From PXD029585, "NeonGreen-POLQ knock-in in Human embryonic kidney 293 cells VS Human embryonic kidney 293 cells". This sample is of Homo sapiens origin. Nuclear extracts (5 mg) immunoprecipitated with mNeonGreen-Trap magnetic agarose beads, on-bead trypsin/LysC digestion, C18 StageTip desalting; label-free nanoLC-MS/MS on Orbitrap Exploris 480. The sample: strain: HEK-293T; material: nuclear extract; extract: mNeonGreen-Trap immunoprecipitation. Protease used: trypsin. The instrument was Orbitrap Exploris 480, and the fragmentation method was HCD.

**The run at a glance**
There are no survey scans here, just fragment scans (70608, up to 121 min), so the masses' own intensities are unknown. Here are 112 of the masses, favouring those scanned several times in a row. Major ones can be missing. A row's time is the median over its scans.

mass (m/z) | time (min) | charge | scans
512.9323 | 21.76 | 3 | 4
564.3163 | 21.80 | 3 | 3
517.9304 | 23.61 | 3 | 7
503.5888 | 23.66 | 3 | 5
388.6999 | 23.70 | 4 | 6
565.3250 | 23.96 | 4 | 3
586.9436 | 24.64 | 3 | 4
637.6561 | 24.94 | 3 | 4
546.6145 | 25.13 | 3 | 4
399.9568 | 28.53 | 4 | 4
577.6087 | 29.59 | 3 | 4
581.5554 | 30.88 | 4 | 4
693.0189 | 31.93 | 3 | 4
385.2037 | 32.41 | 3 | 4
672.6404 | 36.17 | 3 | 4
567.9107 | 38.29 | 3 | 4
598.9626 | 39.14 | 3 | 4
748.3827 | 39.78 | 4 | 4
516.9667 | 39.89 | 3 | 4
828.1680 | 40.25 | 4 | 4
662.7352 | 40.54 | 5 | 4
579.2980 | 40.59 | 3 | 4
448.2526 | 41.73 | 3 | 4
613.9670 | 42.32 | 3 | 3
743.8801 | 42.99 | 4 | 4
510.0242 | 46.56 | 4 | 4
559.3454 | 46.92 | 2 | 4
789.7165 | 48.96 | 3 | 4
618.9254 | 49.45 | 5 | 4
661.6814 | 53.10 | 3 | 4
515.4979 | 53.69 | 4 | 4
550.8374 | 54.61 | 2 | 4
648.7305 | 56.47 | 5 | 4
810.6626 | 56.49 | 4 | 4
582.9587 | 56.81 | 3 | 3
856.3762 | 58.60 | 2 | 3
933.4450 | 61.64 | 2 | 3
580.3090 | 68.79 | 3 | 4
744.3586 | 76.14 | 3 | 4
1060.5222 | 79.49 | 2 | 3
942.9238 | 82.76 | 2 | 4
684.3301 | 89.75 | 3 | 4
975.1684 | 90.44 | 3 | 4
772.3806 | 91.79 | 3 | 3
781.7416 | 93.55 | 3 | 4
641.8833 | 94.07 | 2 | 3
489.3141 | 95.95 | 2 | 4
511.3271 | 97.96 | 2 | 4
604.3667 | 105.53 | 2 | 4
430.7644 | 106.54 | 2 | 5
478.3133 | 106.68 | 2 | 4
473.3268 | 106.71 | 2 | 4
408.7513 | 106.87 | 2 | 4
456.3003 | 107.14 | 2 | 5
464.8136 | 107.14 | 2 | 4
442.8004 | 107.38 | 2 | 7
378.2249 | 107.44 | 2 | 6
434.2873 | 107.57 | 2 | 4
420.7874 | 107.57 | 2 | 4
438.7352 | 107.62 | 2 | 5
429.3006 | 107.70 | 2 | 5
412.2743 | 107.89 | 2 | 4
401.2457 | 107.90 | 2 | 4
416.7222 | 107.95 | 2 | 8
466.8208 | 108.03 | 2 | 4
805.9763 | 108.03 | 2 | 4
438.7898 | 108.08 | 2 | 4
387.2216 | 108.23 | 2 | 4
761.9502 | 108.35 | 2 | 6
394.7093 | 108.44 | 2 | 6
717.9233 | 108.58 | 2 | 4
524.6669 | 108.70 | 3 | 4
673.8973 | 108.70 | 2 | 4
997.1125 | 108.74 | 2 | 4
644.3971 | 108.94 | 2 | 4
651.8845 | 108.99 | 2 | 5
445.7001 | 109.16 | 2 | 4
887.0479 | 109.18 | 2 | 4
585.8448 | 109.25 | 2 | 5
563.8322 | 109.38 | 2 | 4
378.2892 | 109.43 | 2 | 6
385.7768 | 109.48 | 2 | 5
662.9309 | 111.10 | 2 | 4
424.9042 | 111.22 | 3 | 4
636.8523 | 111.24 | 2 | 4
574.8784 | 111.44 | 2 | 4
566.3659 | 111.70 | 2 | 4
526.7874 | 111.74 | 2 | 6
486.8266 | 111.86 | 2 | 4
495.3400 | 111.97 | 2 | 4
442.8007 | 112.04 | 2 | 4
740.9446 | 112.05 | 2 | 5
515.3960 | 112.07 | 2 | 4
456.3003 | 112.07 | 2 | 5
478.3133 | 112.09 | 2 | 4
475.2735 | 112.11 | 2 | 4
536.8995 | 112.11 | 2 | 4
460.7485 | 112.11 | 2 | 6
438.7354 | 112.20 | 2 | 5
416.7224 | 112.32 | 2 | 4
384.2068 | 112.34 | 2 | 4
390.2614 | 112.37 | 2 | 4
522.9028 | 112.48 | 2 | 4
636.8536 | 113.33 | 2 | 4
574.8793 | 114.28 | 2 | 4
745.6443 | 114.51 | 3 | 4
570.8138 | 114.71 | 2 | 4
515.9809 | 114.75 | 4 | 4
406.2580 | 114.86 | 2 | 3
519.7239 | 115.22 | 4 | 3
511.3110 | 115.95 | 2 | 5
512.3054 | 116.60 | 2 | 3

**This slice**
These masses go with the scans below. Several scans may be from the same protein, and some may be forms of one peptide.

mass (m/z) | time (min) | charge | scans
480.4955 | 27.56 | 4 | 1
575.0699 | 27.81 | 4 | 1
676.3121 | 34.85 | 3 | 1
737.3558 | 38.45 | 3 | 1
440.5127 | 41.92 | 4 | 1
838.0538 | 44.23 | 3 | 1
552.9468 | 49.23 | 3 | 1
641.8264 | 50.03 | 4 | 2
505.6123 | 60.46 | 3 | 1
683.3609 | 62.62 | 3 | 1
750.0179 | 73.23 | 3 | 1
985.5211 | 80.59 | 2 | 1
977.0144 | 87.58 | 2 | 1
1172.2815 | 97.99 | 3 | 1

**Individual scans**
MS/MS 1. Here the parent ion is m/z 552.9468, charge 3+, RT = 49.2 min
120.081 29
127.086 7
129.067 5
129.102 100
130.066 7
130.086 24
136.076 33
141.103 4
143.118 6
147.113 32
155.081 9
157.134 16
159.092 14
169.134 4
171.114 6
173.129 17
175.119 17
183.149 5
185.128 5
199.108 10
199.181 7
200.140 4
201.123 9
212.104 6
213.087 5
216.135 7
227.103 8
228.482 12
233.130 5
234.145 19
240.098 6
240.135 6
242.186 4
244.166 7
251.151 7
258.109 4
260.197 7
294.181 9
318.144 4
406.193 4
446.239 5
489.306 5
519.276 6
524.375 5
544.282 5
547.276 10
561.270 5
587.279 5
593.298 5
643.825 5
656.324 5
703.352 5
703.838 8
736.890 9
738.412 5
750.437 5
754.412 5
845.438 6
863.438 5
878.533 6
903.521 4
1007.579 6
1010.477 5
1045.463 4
Rank 1: QEILKEMEHLGDSK, firm
From: Zinc finger and SCAN domain-containing protein 31 (ZSCAN31, Q96LW9)
Explained peaks:
120.081 29 ?
127.086 7 ?
129.067 5 ?
129.102 100 y1-H2O
130.066 7 ?
130.086 24 y1-NH3
136.076 33 ?
141.103 4 ?
143.118 6 ?
147.113 32 y1
155.081 9 ?
157.134 16 ?
159.092 14 ?
169.134 4 ?
171.114 6 ?
173.129 17 ?
175.119 17 ?
183.149 5 ?
185.128 5 ?
199.108 10 ?
199.181 7 ?
200.140 4 ?
201.123 9 ?
212.104 6 ?
213.087 5 ?
216.135 7 y2-H2O
227.103 8 ?
228.482 12 ?
233.130 5 ?
234.145 19 y2
240.098 6 b2-H2O
240.135 6 ?
242.186 4 ?
244.166 7 ?
251.151 7 ?
258.109 4 b2
260.197 7 ?
294.181 9 ?
318.144 4 ?
406.193 4 y4
446.239 5 ?
489.306 5 ?
519.276 6 y5
524.375 5 ?
544.282 5 ?
547.276 10 precursor-NH3^3
561.270 5 b9-NH3^2
587.279 5 y10^2
593.298 5 ?
643.825 5 y11^2
656.324 5 ?
703.352 5 ?
703.838 8 b12-NH3^2
736.890 9 ?
738.412 5 ?
750.437 5 ?
754.412 5 ?
845.438 6 ?
863.438 5 ?
878.533 6 ?
903.521 4 ?
1007.579 6 ?
1010.477 5 ?
1045.463 4 y9

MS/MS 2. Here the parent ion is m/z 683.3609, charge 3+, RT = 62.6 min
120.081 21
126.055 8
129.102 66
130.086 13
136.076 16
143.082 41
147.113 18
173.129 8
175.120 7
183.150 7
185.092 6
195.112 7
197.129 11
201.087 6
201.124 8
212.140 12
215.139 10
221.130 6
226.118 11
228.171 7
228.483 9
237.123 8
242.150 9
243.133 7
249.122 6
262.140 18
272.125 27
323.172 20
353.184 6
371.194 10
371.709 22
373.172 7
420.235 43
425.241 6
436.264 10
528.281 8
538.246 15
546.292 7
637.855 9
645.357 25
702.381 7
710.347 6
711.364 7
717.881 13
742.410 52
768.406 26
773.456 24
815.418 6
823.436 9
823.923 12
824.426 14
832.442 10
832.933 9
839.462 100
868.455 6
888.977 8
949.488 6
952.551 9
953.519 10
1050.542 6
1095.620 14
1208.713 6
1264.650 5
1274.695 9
Rank 1: AAELQTGLETNRLIFEDK, firm
From: Centrosomal protein of 57 kDa (CEP57, Q86XR8)
Explained peaks:
120.081 21 imm F
126.055 8 ?
129.102 66 y1-H2O
130.086 13 y1-NH3
136.076 16 ?
143.082 41 b2
147.113 18 y1
173.129 8 ?
175.120 7 ?
183.150 7 ?
185.092 6 ?
195.112 7 ?
197.129 11 ?
201.087 6 ?
201.124 8 ?
212.140 12 ?
215.139 10 ?
221.130 6 ?
226.118 11 ?
228.171 7 ?
228.483 9 ?
237.123 8 ?
242.150 9 ?
243.133 7 ?
249.122 6 ?
262.140 18 y2
272.125 27 b3
323.172 20 ?
353.184 6 int(ELQ-H2O)
371.194 10 int(ELQ)
371.709 22 ?
373.172 7 y3-H2O
420.235 43 ?
425.241 6 ?
436.264 10 ?
528.281 8 ?
538.246 15 y4
546.292 7 ?
637.855 9 ?
645.357 25 ?
702.381 7 ?
710.347 6 ?
711.364 7 ?
717.881 13 y12^2
742.410 52 ?
768.406 26 y13^2
773.456 24 ?
815.418 6 ?
823.436 9 y14-H2O^2
823.923 12 y14-NH3^2
824.426 14 y14-NH3^2 isotope
832.442 10 y14^2
832.933 9 ?
839.462 100 ?
868.455 6 ?
888.977 8 y15^2
949.488 6 ?
952.551 9 ?
953.519 10 ?
1050.542 6 ?
1095.620 14 ?
1208.713 6 ?
1264.650 5 y10
1274.695 9 ?
Likely interfering peptide: VKPTFSLPPQLPPPVNTSK, charge 3, m/z 683.06; its peaks: 228.171 = b2 | 645.357 = y6 | 742.410 = y7 | 773.456 = b7 | 839.462 = y8 | 952.551 = y9 | 1095.620 = b10

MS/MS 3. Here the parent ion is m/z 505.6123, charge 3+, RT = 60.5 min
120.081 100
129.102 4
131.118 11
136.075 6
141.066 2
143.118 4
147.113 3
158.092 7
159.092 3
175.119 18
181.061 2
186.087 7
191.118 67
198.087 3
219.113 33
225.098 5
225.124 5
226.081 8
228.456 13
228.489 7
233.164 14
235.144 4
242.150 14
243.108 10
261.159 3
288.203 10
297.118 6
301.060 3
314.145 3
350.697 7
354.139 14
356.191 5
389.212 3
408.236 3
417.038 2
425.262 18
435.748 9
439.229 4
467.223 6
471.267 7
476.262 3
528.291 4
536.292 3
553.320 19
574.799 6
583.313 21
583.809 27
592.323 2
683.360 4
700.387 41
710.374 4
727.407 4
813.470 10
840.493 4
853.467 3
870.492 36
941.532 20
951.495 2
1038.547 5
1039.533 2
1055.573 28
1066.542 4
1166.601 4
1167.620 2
Rank 1: AFIQNAGLFQHLR, firm
From: Zinc finger and SCAN domain-containing protein 31 (ZSCAN31, Q96LW9)
Explained peaks:
120.081 100 imm F
129.102 4 ?
131.118 11 ?
136.075 6 ?
141.066 2 ?
143.118 4 ?
147.113 3 ?
158.092 7 y1-NH3
159.092 3 ?
175.119 18 y1
181.061 2 ?
186.087 7 int(NA)
191.118 67 a2
198.087 3 ?
219.113 33 b2
225.098 5 ?
225.124 5 ?
226.081 8 ?
228.456 13 ?
228.489 7 ?
233.164 14 int(FI-CO)
235.144 4 ?
242.150 14 int(IQ)
243.108 10 int(QN)
261.159 3 int(FI)
288.203 10 y2
297.118 6 ?
301.060 3 ?
314.145 3 int(QNA)
350.697 7 y5^2
354.139 14 ?
356.191 5 int(IQN)
389.212 3 ?
408.236 3 y3-NH3
417.038 2 ?
425.262 18 y3
435.748 9 y7^2
439.229 4 ?
467.223 6 ?
471.267 7 y8^2
476.262 3 ?
528.291 4 y9^2
536.292 3 y4-NH3
553.320 19 y4
574.799 6 ?
583.313 21 ?
583.809 27 y10-NH3^2
592.323 2 y10^2
683.360 4 y5-NH3
700.387 41 y5
710.374 4 ?
727.407 4 ?
813.470 10 y6
840.493 4 ?
853.467 3 y7-NH3
870.492 36 y7
941.532 20 y8
951.495 2 ?
1038.547 5 y9-NH3
1039.533 2 ?
1055.573 28 y9
1066.542 4 ?
1166.601 4 y10-NH3
1167.620 2 ?

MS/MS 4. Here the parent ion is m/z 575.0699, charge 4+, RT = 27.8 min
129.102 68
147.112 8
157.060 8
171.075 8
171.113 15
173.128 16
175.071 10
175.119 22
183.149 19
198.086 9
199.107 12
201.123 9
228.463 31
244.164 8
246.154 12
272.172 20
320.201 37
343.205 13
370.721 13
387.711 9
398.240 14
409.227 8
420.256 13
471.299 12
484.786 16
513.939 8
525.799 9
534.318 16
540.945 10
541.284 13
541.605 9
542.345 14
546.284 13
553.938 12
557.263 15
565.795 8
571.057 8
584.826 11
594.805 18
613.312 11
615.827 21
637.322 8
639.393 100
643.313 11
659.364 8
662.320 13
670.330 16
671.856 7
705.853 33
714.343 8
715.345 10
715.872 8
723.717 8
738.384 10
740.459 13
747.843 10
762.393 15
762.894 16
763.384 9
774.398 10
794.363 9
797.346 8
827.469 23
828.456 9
Rank 1: KESRPGLVTVTSSQSTPAKAPR, firm
From: Denticleless protein homolog (DTL, Q9NZJ0)
Explained peaks:
129.102 68 ?
147.112 8 ?
157.060 8 ?
171.075 8 ?
171.113 15 ?
173.128 16 ?
175.071 10 ?
175.119 22 y1
183.149 19 ?
198.086 9 ?
199.107 12 ?
201.123 9 ?
228.463 31 ?
244.164 8 ?
246.154 12 ?
272.172 20 y2
320.201 37 y6^2
343.205 13 y3
370.721 13 y7^2
387.711 9 ?
398.240 14 int(TPAK)
409.227 8 ?
420.256 13 ?
471.299 12 y4
484.786 16 b9^2
513.939 8 ?
525.799 9 b10-NH3^2
534.318 16 b10^2
540.945 10 ?
541.284 13 ?
541.605 9 ?
542.345 14 y5
546.284 13 ?
553.938 12 ?
557.263 15 ?
565.795 8 ?
571.057 8 ?
584.826 11 ?
594.805 18 ?
613.312 11 ?
615.827 21 y12^2
637.322 8 ?
639.393 100 y6
643.313 11 ?
659.364 8 ?
662.320 13 ?
670.330 16 ?
671.856 7 ?
705.853 33 ?
714.343 8 ?
715.345 10 ?
715.872 8 y14^2
723.717 8 y21^3
738.384 10 ?
740.459 13 ?
747.843 10 ?
762.393 15 ?
762.894 16 ?
763.384 9 ?
774.398 10 ?
794.363 9 ?
797.346 8 ?
827.469 23 y8
828.456 9 ?

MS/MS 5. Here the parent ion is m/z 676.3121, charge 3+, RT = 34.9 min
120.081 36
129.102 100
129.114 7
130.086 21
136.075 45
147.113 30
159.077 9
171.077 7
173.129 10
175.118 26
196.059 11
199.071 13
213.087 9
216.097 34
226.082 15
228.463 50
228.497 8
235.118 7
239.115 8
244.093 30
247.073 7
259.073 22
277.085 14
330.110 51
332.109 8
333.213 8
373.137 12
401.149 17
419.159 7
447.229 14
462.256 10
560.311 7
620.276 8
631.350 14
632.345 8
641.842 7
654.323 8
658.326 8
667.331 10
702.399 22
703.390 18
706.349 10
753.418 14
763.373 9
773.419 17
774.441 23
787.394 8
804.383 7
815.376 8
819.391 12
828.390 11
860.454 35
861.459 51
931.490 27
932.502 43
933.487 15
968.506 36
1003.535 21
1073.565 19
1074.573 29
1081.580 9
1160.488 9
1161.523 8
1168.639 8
Rank 1: NEEENENSISQYKESVK, firm
From: Small ribosomal subunit protein mS35 (MRPS35, P82673)
Explained peaks:
120.081 36 ?
129.102 100 y1-H2O
129.114 7 ?
130.086 21 y1-NH3
136.075 45 imm Y
147.113 30 y1
159.077 9 ?
171.077 7 ?
173.129 10 ?
175.118 26 ?
196.059 11 ?
199.071 13 ?
213.087 9 ?
216.097 34 a2
226.082 15 b2-H2O
228.463 50 ?
228.497 8 ?
235.118 7 ?
239.115 8 ?
244.093 30 b2
247.073 7 ?
259.073 22 ?
277.085 14 ?
330.110 51 ?
332.109 8 ?
333.213 8 y3
373.137 12 b3
401.149 17 ?
419.159 7 ?
447.229 14 ?
462.256 10 y4
560.311 7 ?
620.276 8 ?
631.350 14 ?
632.345 8 ?
641.842 7 y11^2
654.323 8 ?
658.326 8 ?
667.331 10 ?
702.399 22 ?
703.390 18 ?
706.349 10 y12^2
753.418 14 y6
763.373 9 y13^2
773.419 17 ?
774.441 23 ?
787.394 8 ?
804.383 7 ?
815.376 8 ?
819.391 12 y14-NH3^2
828.390 11 ?
860.454 35 ?
861.459 51 ?
931.490 27 ?
932.502 43 ?
933.487 15 ?
968.506 36 y8
1003.535 21 ?
1073.565 19 ?
1074.573 29 ?
1081.580 9 y9
1160.488 9 ?
1161.523 8 ?
1168.639 8 y10

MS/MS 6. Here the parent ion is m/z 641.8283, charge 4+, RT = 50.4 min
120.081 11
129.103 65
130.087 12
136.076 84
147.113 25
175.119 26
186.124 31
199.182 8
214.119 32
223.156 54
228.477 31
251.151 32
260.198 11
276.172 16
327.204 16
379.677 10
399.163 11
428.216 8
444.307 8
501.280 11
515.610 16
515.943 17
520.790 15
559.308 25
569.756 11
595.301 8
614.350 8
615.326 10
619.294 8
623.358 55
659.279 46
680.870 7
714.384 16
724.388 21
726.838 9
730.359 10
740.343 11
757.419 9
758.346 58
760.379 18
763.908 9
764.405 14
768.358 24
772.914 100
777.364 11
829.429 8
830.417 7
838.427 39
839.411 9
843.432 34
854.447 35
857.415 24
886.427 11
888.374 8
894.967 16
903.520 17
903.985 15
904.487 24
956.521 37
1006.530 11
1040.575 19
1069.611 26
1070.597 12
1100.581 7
Rank 1: HSSSPYVVYPSDKPFLNSDLRR, firm
From: Centrosomal protein of 57 kDa (CEP57, Q86XR8)
Explained peaks:
120.081 11 imm F
129.103 65 ?
130.087 12 ?
136.076 84 imm Y
147.113 25 ?
175.119 26 y1
186.124 31 ?
199.182 8 ?
214.119 32 ?
223.156 54 ?
228.477 31 ?
251.151 32 ?
260.198 11 ?
276.172 16 ?
327.204 16 ?
379.677 10 b7^2
399.163 11 b4
428.216 8 int(PSDK)
444.307 8 y3
501.280 11 ?
515.610 16 y13^3
515.943 17 y13^3 isotope
520.790 15 ?
559.308 25 y9^2
569.756 11 ?
595.301 8 ?
614.350 8 y10-H2O^2
615.326 10 ?
619.294 8 ?
623.358 55 y10^2
659.279 46 b6
680.870 7 y11^2
714.384 16 ?
724.388 21 y12^2
726.838 9 ?
730.359 10 ?
740.343 11 b7-H2O
757.419 9 ?
758.346 58 b7
760.379 18 ?
763.908 9 y13-H2O^2
764.405 14 y13-NH3^2
768.358 24 ?
772.914 100 y13^2
777.364 11 ?
829.429 8 ?
830.417 7 ?
838.427 39 ?
839.411 9 b8-H2O
843.432 34 ?
854.447 35 y14^2
857.415 24 b8
886.427 11 ?
888.374 8 ?
894.967 16 y15-H2O^2
903.520 17 ?
903.985 15 y15^2
904.487 24 y15^2 isotope
956.521 37 ?
1006.530 11 ?
1040.575 19 ?
1069.611 26 ?
1070.597 12 ?
1100.581 7 y9-NH3

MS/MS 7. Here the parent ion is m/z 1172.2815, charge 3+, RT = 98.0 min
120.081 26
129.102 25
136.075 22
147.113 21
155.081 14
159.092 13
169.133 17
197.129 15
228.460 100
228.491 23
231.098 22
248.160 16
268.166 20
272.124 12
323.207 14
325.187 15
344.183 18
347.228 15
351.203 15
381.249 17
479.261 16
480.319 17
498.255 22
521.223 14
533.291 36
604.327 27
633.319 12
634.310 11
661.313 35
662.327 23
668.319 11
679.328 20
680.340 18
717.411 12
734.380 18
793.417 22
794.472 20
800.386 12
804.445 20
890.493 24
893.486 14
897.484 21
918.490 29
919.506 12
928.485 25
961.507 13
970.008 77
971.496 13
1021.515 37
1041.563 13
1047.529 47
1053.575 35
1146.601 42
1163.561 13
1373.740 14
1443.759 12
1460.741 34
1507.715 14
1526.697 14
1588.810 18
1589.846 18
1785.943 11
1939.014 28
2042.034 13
Rank 1: TELATYPGIIVSNICPGPVQSNIVENSLAGEVTK selected as M+1, firm
From: Dehydrogenase/reductase SDR family member 7 (DHRS7, Q9Y394)
Explained peaks:
120.081 26 ?
129.102 25 y1-H2O
136.075 22 imm Y
147.113 21 y1
155.081 14 int(PG)
159.092 13 ?
169.133 17 int(PV-CO)
197.129 15 int(PV)
228.460 100 ?
228.491 23 ?
231.098 22 b2
248.160 16 y2
268.166 20 int(PGI)
272.124 12 ?
323.207 14 ?
325.187 15 int(PVQ)
344.183 18 b3
347.228 15 y3
351.203 15 int(PGPV)
381.249 17 int(PGII)
479.261 16 int(PGPVQ)
480.319 17 int(PGIIV)
498.255 22 b5-H2O
521.223 14 ?
533.291 36 y5
604.327 27 y6
633.319 12 ?
634.310 11 ?
661.313 35 b6-H2O
662.327 23 ?
668.319 11 ?
679.328 20 b6
680.340 18 ?
717.411 12 y7
734.380 18 ?
793.417 22 ?
794.472 20 ?
800.386 12 ?
804.445 20 y8
890.493 24 ?
893.486 14 ?
897.484 21 ?
918.490 29 y9
919.506 12 ?
928.485 25 b9-H2O
961.507 13 y19-NH3^2
970.008 77 y19^2
971.496 13 ?
1021.515 37 y20^2
1041.563 13 b10-H2O
1047.529 47 y10
1053.575 35 ?
1146.601 42 y11
1163.561 13 ?
1373.740 14 y13
1443.759 12 ?
1460.741 34 y14
1507.715 14 ?
1526.697 14 ?
1588.810 18 y15
1589.846 18 ?
1785.943 11 ?
1939.014 28 y19
2042.034 13 y20

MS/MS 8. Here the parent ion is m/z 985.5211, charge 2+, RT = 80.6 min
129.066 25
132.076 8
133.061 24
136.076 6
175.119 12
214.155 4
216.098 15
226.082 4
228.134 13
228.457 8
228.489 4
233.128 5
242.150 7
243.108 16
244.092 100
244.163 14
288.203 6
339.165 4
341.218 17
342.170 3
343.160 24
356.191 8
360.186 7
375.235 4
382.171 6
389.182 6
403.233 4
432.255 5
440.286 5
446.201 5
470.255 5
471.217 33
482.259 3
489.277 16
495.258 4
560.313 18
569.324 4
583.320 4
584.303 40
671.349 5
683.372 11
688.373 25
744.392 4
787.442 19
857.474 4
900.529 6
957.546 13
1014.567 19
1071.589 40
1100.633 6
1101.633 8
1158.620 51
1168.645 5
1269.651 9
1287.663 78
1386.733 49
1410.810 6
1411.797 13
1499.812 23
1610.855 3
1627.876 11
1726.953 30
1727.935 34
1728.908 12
Rank 1: QLDNIVGERGRLDSELR, good
From: Keratin, type II cytoskeletal 6B (KRT6B, P04259) (or a close relative), a common contaminant
Explained peaks:
129.066 25 ?
132.076 8 ?
133.061 24 ?
136.076 6 ?
175.119 12 y1
214.155 4 a2
216.098 15 ?
226.082 4 ?
228.134 13 ?
228.457 8 ?
228.489 4 ?
233.128 5 ?
242.150 7 b2
243.108 16 ?
244.092 100 ?
244.163 14 ?
288.203 6 y2
339.165 4 b3-H2O
341.218 17 ?
342.170 3 ?
343.160 24 int(LDN)
356.191 8 ?
360.186 7 ?
375.235 4 ?
382.171 6 ?
389.182 6 ?
403.233 4 ?
432.255 5 ?
440.286 5 ?
446.201 5 ?
470.255 5 ?
471.217 33 b4
482.259 3 ?
489.277 16 ?
495.258 4 ?
560.313 18 ?
569.324 4 ?
583.320 4 ?
584.303 40 b5
671.349 5 ?
683.372 11 b6
688.373 25 ?
744.392 4 ?
787.442 19 ?
857.474 4 ?
900.529 6 ?
957.546 13 ?
1014.567 19 ?
1071.589 40 ?
1100.633 6 ?
1101.633 8 y9
1158.620 51 ?
1168.645 5 ?
1269.651 9 y11-H2O
1287.663 78 y11
1386.733 49 y12
1410.810 6 ?
1411.797 13 ?
1499.812 23 y13
1610.855 3 ?
1627.876 11 ?
1726.953 30 ?
1727.935 34 ?
1728.908 12 y15

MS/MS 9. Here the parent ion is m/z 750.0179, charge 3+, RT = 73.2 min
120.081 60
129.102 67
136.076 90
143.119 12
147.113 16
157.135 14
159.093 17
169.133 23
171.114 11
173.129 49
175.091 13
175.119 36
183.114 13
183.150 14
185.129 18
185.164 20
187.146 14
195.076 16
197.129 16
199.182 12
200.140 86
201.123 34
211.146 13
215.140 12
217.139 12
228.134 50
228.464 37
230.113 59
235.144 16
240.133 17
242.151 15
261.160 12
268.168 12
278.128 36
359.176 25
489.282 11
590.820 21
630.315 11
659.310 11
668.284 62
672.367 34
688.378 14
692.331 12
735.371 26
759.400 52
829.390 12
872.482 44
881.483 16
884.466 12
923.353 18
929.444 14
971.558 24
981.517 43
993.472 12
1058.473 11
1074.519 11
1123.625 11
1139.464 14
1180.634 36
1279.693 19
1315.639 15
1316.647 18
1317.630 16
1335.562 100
Rank 1: NLMAEALGIPVTDHTYEDCR, good
From: Lysophosphatidylcholine acyltransferase 2 (LPCAT2, Q7L5N7)
Explained peaks:
120.081 60 ?
129.102 67 ?
136.076 90 imm Y
143.119 12 ?
147.113 16 ?
157.135 14 ?
159.093 17 ?
169.133 23 ?
171.114 11 ?
173.129 49 ?
175.091 13 ?
175.119 36 y1
183.114 13 ?
183.150 14 ?
185.129 18 ?
185.164 20 ?
187.146 14 ?
195.076 16 ?
197.129 16 ?
199.182 12 ?
200.140 86 a2
201.123 34 ?
211.146 13 ?
215.140 12 ?
217.139 12 ?
228.134 50 b2
228.464 37 ?
230.113 59 ?
235.144 16 ?
240.133 17 ?
242.151 15 int(ALG)
261.160 12 ?
268.168 12 int(GIP)
278.128 36 y2
359.176 25 b3
489.282 11 ?
590.820 21 ?
630.315 11 ?
659.310 11 ?
668.284 62 y11^2
672.367 34 ?
688.378 14 ?
692.331 12 ?
735.371 26 ?
759.400 52 ?
829.390 12 ?
872.482 44 ?
881.483 16 ?
884.466 12 ?
923.353 18 ?
929.444 14 ?
971.558 24 ?
981.517 43 ?
993.472 12 ?
1058.473 11 ?
1074.519 11 ?
1123.625 11 ?
1139.464 14 ?
1180.634 36 ?
1279.693 19 ?
1315.639 15 ?
1316.647 18 ?
1317.630 16 ?
1335.562 100 y11
Likely interfering peptide: LLSRPQDALEGVVLSPSLEAR, charge 3, m/z 750.75; its peaks: 672.367 = y6 | 759.400 = y7 | 872.482 = y8 | 881.483 = b8 | 971.558 = y9 | 1180.634 = b11 | 1279.693 = b12

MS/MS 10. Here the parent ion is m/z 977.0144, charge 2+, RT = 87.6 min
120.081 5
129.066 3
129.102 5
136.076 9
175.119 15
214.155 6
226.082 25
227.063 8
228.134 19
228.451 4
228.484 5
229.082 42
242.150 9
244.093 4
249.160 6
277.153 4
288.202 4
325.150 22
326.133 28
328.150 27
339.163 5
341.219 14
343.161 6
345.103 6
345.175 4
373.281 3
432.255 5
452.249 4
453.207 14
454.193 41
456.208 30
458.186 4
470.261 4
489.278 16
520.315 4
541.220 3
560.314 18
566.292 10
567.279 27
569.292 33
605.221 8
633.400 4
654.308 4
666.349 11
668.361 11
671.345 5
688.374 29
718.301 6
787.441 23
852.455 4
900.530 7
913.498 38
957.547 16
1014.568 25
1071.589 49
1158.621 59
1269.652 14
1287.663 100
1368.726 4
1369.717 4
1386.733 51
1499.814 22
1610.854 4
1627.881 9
Against scan 8, this peptide measures about 17.01 Da lighter. Recurring here: scan 8's y1, y2, y11, y12 and y13. Moved by the same mass: scan 8's b4 to 454.193, b5 to 567.279, b6 to 666.349.
Rank 1: (pyro)-QLDNIVGERGRLDSELR, good
From: Keratin, type II cytoskeletal 6B (KRT6B, P04259) (or a close relative), a common contaminant
Explained peaks:
120.081 5 ?
129.066 3 ?
129.102 5 ?
136.076 9 ?
175.119 15 y1
214.155 6 ?
226.082 25 ?
227.063 8 ?
228.134 19 ?
228.451 4 ?
228.484 5 ?
229.082 42 ?
242.150 9 ?
244.093 4 ?
249.160 6 ?
277.153 4 ?
288.202 4 y2
325.150 22 ?
326.133 28 ?
328.150 27 ?
339.163 5 ?
341.219 14 ?
343.161 6 int(LDN)
345.103 6 ?
345.175 4 ?
373.281 3 ?
432.255 5 ?
452.249 4 ?
453.207 14 ?
454.193 41 b4
456.208 30 ?
458.186 4 ?
470.261 4 ?
489.278 16 ?
520.315 4 ?
541.220 3 ?
560.314 18 ?
566.292 10 ?
567.279 27 b5
569.292 33 ?
605.221 8 ?
633.400 4 ?
654.308 4 ?
666.349 11 b6
668.361 11 ?
671.345 5 ?
688.374 29 ?
718.301 6 ?
787.441 23 ?
852.455 4 ?
900.530 7 ?
913.498 38 ?
957.547 16 ?
1014.568 25 ?
1071.589 49 ?
1158.621 59 ?
1269.652 14 y11-H2O
1287.663 100 y11
1368.726 4 y12-H2O
1369.717 4 y12-NH3
1386.733 51 y12
1499.814 22 y13
1610.854 4 ?
1627.881 9 ?

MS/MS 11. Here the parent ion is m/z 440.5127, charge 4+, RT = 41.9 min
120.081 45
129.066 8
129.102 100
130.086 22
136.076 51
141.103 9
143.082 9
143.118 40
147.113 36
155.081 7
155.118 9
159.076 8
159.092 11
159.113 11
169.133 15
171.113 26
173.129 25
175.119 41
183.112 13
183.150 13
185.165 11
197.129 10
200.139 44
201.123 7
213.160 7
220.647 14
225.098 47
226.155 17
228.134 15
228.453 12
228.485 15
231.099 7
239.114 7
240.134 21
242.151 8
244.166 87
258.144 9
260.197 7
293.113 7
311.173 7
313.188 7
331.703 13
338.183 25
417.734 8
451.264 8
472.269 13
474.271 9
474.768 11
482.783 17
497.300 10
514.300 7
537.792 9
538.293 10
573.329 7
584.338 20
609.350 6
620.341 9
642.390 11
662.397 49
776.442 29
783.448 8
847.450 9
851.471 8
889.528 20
Rank 1: SHIITGNKIPLSGPVPK selected as M+1, firm
From: Cell division cycle 7-related protein kinase (CDC7, O00311)
Explained peaks:
120.081 45 ?
129.066 8 ?
129.102 100 y1-H2O
130.086 22 y1-NH3
136.076 51 ?
141.103 9 ?
143.082 9 ?
143.118 40 ?
147.113 36 y1
155.081 7 ?
155.118 9 ?
159.076 8 ?
159.092 11 ?
159.113 11 ?
169.133 15 ?
171.113 26 ?
173.129 25 ?
175.119 41 ?
183.112 13 ?
183.150 13 ?
185.165 11 ?
197.129 10 ?
200.139 44 ?
201.123 7 ?
213.160 7 ?
220.647 14 y4^2
225.098 47 b2
226.155 17 y2-H2O
228.134 15 ?
228.453 12 ?
228.485 15 ?
231.099 7 ?
239.114 7 ?
240.134 21 int(LSG-H2O)
242.151 8 ?
244.166 87 y2
258.144 9 int(LSG)
260.197 7 ?
293.113 7 ?
311.173 7 ?
313.188 7 ?
331.703 13 ?
338.183 25 b3
417.734 8 ?
451.264 8 b4
472.269 13 ?
474.271 9 b9-NH3^2
474.768 11 ?
482.783 17 b9^2
497.300 10 ?
514.300 7 ?
537.792 9 ?
538.293 10 ?
573.329 7 ?
584.338 20 y6
609.350 6 ?
620.341 9 ?
642.390 11 ?
662.397 49 ?
776.442 29 ?
783.448 8 ?
847.450 9 ?
851.471 8 b8
889.528 20 ?

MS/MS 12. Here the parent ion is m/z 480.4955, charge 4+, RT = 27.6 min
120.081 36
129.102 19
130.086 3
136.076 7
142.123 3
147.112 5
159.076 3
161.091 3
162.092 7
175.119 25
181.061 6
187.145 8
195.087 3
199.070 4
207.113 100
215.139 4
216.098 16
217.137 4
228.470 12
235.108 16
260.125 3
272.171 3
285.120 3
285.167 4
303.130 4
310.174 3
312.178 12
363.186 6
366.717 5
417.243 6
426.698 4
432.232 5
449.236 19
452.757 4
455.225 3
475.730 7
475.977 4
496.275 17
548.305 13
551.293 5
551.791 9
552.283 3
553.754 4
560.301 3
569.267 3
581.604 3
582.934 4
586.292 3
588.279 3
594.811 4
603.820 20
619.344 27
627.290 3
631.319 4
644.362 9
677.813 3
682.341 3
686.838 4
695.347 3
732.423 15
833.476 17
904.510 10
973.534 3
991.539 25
Rank 1: LTSDIQGHASHQPAISEK, good
From: Cell division cycle 7-related protein kinase (CDC7, O00311)
Explained peaks:
120.081 36 ?
129.102 19 y1-H2O
130.086 3 y1-NH3
136.076 7 ?
142.123 3 ?
147.112 5 y1
159.076 3 ?
161.091 3 ?
162.092 7 ?
175.119 25 ?
181.061 6 ?
187.145 8 a2
195.087 3 ?
199.070 4 ?
207.113 100 ?
215.139 4 b2
216.098 16 ?
217.137 4 ?
228.470 12 ?
235.108 16 ?
260.125 3 ?
272.171 3 ?
285.120 3 ?
285.167 4 ?
303.130 4 ?
310.174 3 ?
312.178 12 ?
363.186 6 y3
366.717 5 ?
417.243 6 ?
426.698 4 ?
432.232 5 ?
449.236 19 ?
452.757 4 ?
455.225 3 ?
475.730 7 ?
475.977 4 ?
496.275 17 ?
548.305 13 ?
551.293 5 ?
551.791 9 ?
552.283 3 ?
553.754 4 ?
560.301 3 ?
569.267 3 ?
581.604 3 ?
582.934 4 ?
586.292 3 ?
588.279 3 ?
594.811 4 ?
603.820 20 ?
619.344 27 ?
627.290 3 ?
631.319 4 y12^2
644.362 9 y6
677.813 3 ?
682.341 3 ?
686.838 4 b13^2
695.347 3 y13^2
732.423 15 ?
833.476 17 ?
904.510 10 ?
973.534 3 ?
991.539 25 ?
Likely interfering peptide: SFSQSATLAVHHR, charge 3, m/z 480.92; its peaks: 175.119 = y1 | 235.108 = b2 | 312.178 = y2 | 449.236 = y3 | 548.305 = y4 | 619.344 = y5 | 732.423 = y6 | 833.476 = y7 | 904.510 = y8 | 991.539 = y9

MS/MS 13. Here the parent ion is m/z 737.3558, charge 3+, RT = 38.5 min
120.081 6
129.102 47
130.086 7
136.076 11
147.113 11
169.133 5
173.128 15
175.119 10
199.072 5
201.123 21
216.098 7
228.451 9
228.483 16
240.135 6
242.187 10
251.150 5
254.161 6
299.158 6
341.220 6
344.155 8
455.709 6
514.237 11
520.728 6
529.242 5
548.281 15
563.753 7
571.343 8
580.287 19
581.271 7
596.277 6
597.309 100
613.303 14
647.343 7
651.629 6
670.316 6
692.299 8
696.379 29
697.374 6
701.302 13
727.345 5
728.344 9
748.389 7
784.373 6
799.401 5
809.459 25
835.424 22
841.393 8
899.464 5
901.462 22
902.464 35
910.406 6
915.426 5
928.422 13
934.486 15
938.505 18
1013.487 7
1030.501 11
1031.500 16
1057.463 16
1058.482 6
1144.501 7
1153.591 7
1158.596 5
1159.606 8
Rank 1: QRNDVGGGGSESQELVPRPGGN, firm
From: Smad nuclear-interacting protein 1 (SNIP1, Q8TAD8)
Explained peaks:
120.081 6 ?
129.102 47 ?
130.086 7 ?
136.076 11 ?
147.113 11 ?
169.133 5 ?
173.128 15 ?
175.119 10 ?
199.072 5 ?
201.123 21 ?
216.098 7 int(SQ)
228.451 9 ?
228.483 16 ?
240.135 6 ?
242.187 10 ?
251.150 5 ?
254.161 6 int(PR)
299.158 6 y6^2
341.220 6 ?
344.155 8 y4
455.709 6 b10-H2O^2
514.237 11 b4
520.728 6 b11-NH3^2
529.242 5 b11^2
548.281 15 ?
563.753 7 b12-H2O^2
571.343 8 ?
580.287 19 y6-NH3
581.271 7 ?
596.277 6 b5-NH3
597.309 100 y6
613.303 14 b5
647.343 7 ?
651.629 6 ?
670.316 6 b6
692.299 8 b14-H2O^2
696.379 29 y7
697.374 6 ?
701.302 13 b14^2
727.345 5 b7
728.344 9 ?
748.389 7 ?
784.373 6 b8
799.401 5 ?
809.459 25 y8
835.424 22 ?
841.393 8 b9
899.464 5 ?
901.462 22 ?
902.464 35 ?
910.406 6 b10-H2O
915.426 5 ?
928.422 13 b10
934.486 15 ?
938.505 18 y9
1013.487 7 ?
1030.501 11 b21-H2O^2
1031.500 16 ?
1057.463 16 b11
1058.482 6 ?
1144.501 7 b12
1153.591 7 y11
1158.596 5 ?
1159.606 8 ?

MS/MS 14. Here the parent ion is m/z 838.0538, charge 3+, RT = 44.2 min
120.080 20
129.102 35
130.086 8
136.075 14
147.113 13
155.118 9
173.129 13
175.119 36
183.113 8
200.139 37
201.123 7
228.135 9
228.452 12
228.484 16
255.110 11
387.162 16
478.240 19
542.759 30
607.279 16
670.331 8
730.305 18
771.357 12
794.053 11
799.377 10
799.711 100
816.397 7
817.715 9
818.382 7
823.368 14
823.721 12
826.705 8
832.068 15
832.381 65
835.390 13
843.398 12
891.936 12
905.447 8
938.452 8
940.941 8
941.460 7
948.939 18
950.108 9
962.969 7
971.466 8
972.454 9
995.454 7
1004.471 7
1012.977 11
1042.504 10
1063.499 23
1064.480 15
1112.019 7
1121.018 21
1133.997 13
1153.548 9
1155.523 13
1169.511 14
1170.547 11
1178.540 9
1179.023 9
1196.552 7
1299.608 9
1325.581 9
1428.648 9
Rank 1: DRDTQNLQAQEEEREFYNAR, firm
From: Smad nuclear-interacting protein 1 (SNIP1, Q8TAD8)
Explained peaks:
120.080 20 imm F
129.102 35 ?
130.086 8 ?
136.075 14 imm Y
147.113 13 ?
155.118 9 ?
173.129 13 ?
175.119 36 y1
183.113 8 ?
200.139 37 int(NL-CO)
201.123 7 ?
228.135 9 int(NL)
228.452 12 ?
228.484 16 ?
255.110 11 b2-NH3
387.162 16 b3
478.240 19 y7^2
542.759 30 y8^2
607.279 16 y9^2
670.331 8 y5
730.305 18 b6
771.357 12 y12^2
794.053 11 ?
799.377 10 y6
799.711 100 y19^3
816.397 7 ?
817.715 9 ?
818.382 7 ?
823.368 14 ?
823.721 12 ?
826.705 8 ?
832.068 15 ?
832.381 65 precursor-NH3^3
835.390 13 y13^2
843.398 12 b7
891.936 12 y14^2
905.447 8 ?
938.452 8 y7-NH3
940.941 8 ?
941.460 7 ?
948.939 18 y15^2
950.108 9 ?
962.969 7 ?
971.466 8 b8
972.454 9 ?
995.454 7 b16^2
1004.471 7 y16-NH3^2
1012.977 11 y16^2
1042.504 10 b9
1063.499 23 y17^2
1064.480 15 ?
1112.019 7 y18-H2O^2
1121.018 21 y18^2
1133.997 13 b18^2
1153.548 9 ?
1155.523 13 ?
1169.511 14 b19^2
1170.547 11 b10
1178.540 9 ?
1179.023 9 ?
1196.552 7 y9-NH3
1299.608 9 b11
1325.581 9 y10-NH3
1428.648 9 b12

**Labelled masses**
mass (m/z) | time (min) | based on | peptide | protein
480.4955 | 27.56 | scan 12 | LTSDIQGHASHQPAISEK | CDC7
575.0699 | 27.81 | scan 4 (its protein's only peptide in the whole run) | KESRPGLVTVTSSQSTPAKAPR | DTL (rests on one peptide)
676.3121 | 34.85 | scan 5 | NEEENENSISQYKESVK | MRPS35
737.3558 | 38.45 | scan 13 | QRNDVGGGGSESQELVPRPGGN | SNIP1
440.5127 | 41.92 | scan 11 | SHIITGNKIPLSGPVPK selected as M+1 | CDC7
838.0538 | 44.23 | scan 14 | DRDTQNLQAQEEEREFYNAR | SNIP1
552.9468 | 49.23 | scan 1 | QEILKEMEHLGDSK | ZSCAN31
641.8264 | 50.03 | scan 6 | HSSSPYVVYPSDKPFLNSDLRR | CEP57
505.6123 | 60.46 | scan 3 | AFIQNAGLFQHLR | ZSCAN31
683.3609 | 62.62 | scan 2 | AAELQTGLETNRLIFEDK | CEP57
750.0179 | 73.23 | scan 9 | NLMAEALGIPVTDHTYEDCR | LPCAT2
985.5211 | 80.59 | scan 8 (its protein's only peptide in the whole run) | QLDNIVGERGRLDSELR | KRT6B (or a close relative), a contaminant (rests on one peptide)
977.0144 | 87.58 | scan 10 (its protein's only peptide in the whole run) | (pyro)-QLDNIVGERGRLDSELR | KRT6B (or a close relative), a contaminant (rests on one peptide)
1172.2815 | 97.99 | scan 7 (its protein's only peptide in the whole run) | TELATYPGIIVSNICPGPVQSNIVENSLAGEVTK selected as M+1 | DHRS7 (rests on one peptide)

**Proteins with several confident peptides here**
- Scans 1 and 3: 2 peptides of Zinc finger and SCAN domain-containing protein 31 (ZSCAN31, Q96LW9). These scans cover residues 192-205 and 359-371 of its 406 residues.
- Scans 2 and 6: 2 peptides of Centrosomal protein of 57 kDa (CEP57, Q86XR8). These scans cover residues 31-52 and 231-248 of its 500 residues.
- Scans 11 and 12: 2 peptides of Cell division cycle 7-related protein kinase (CDC7, O00311). These scans cover residues 228-244 and 475-492 of its 574 residues.
- Scans 13 and 14: 2 peptides of Smad nuclear-interacting protein 1 (SNIP1, Q8TAD8). These scans cover residues 166-185 and 191-212 of its 396 residues.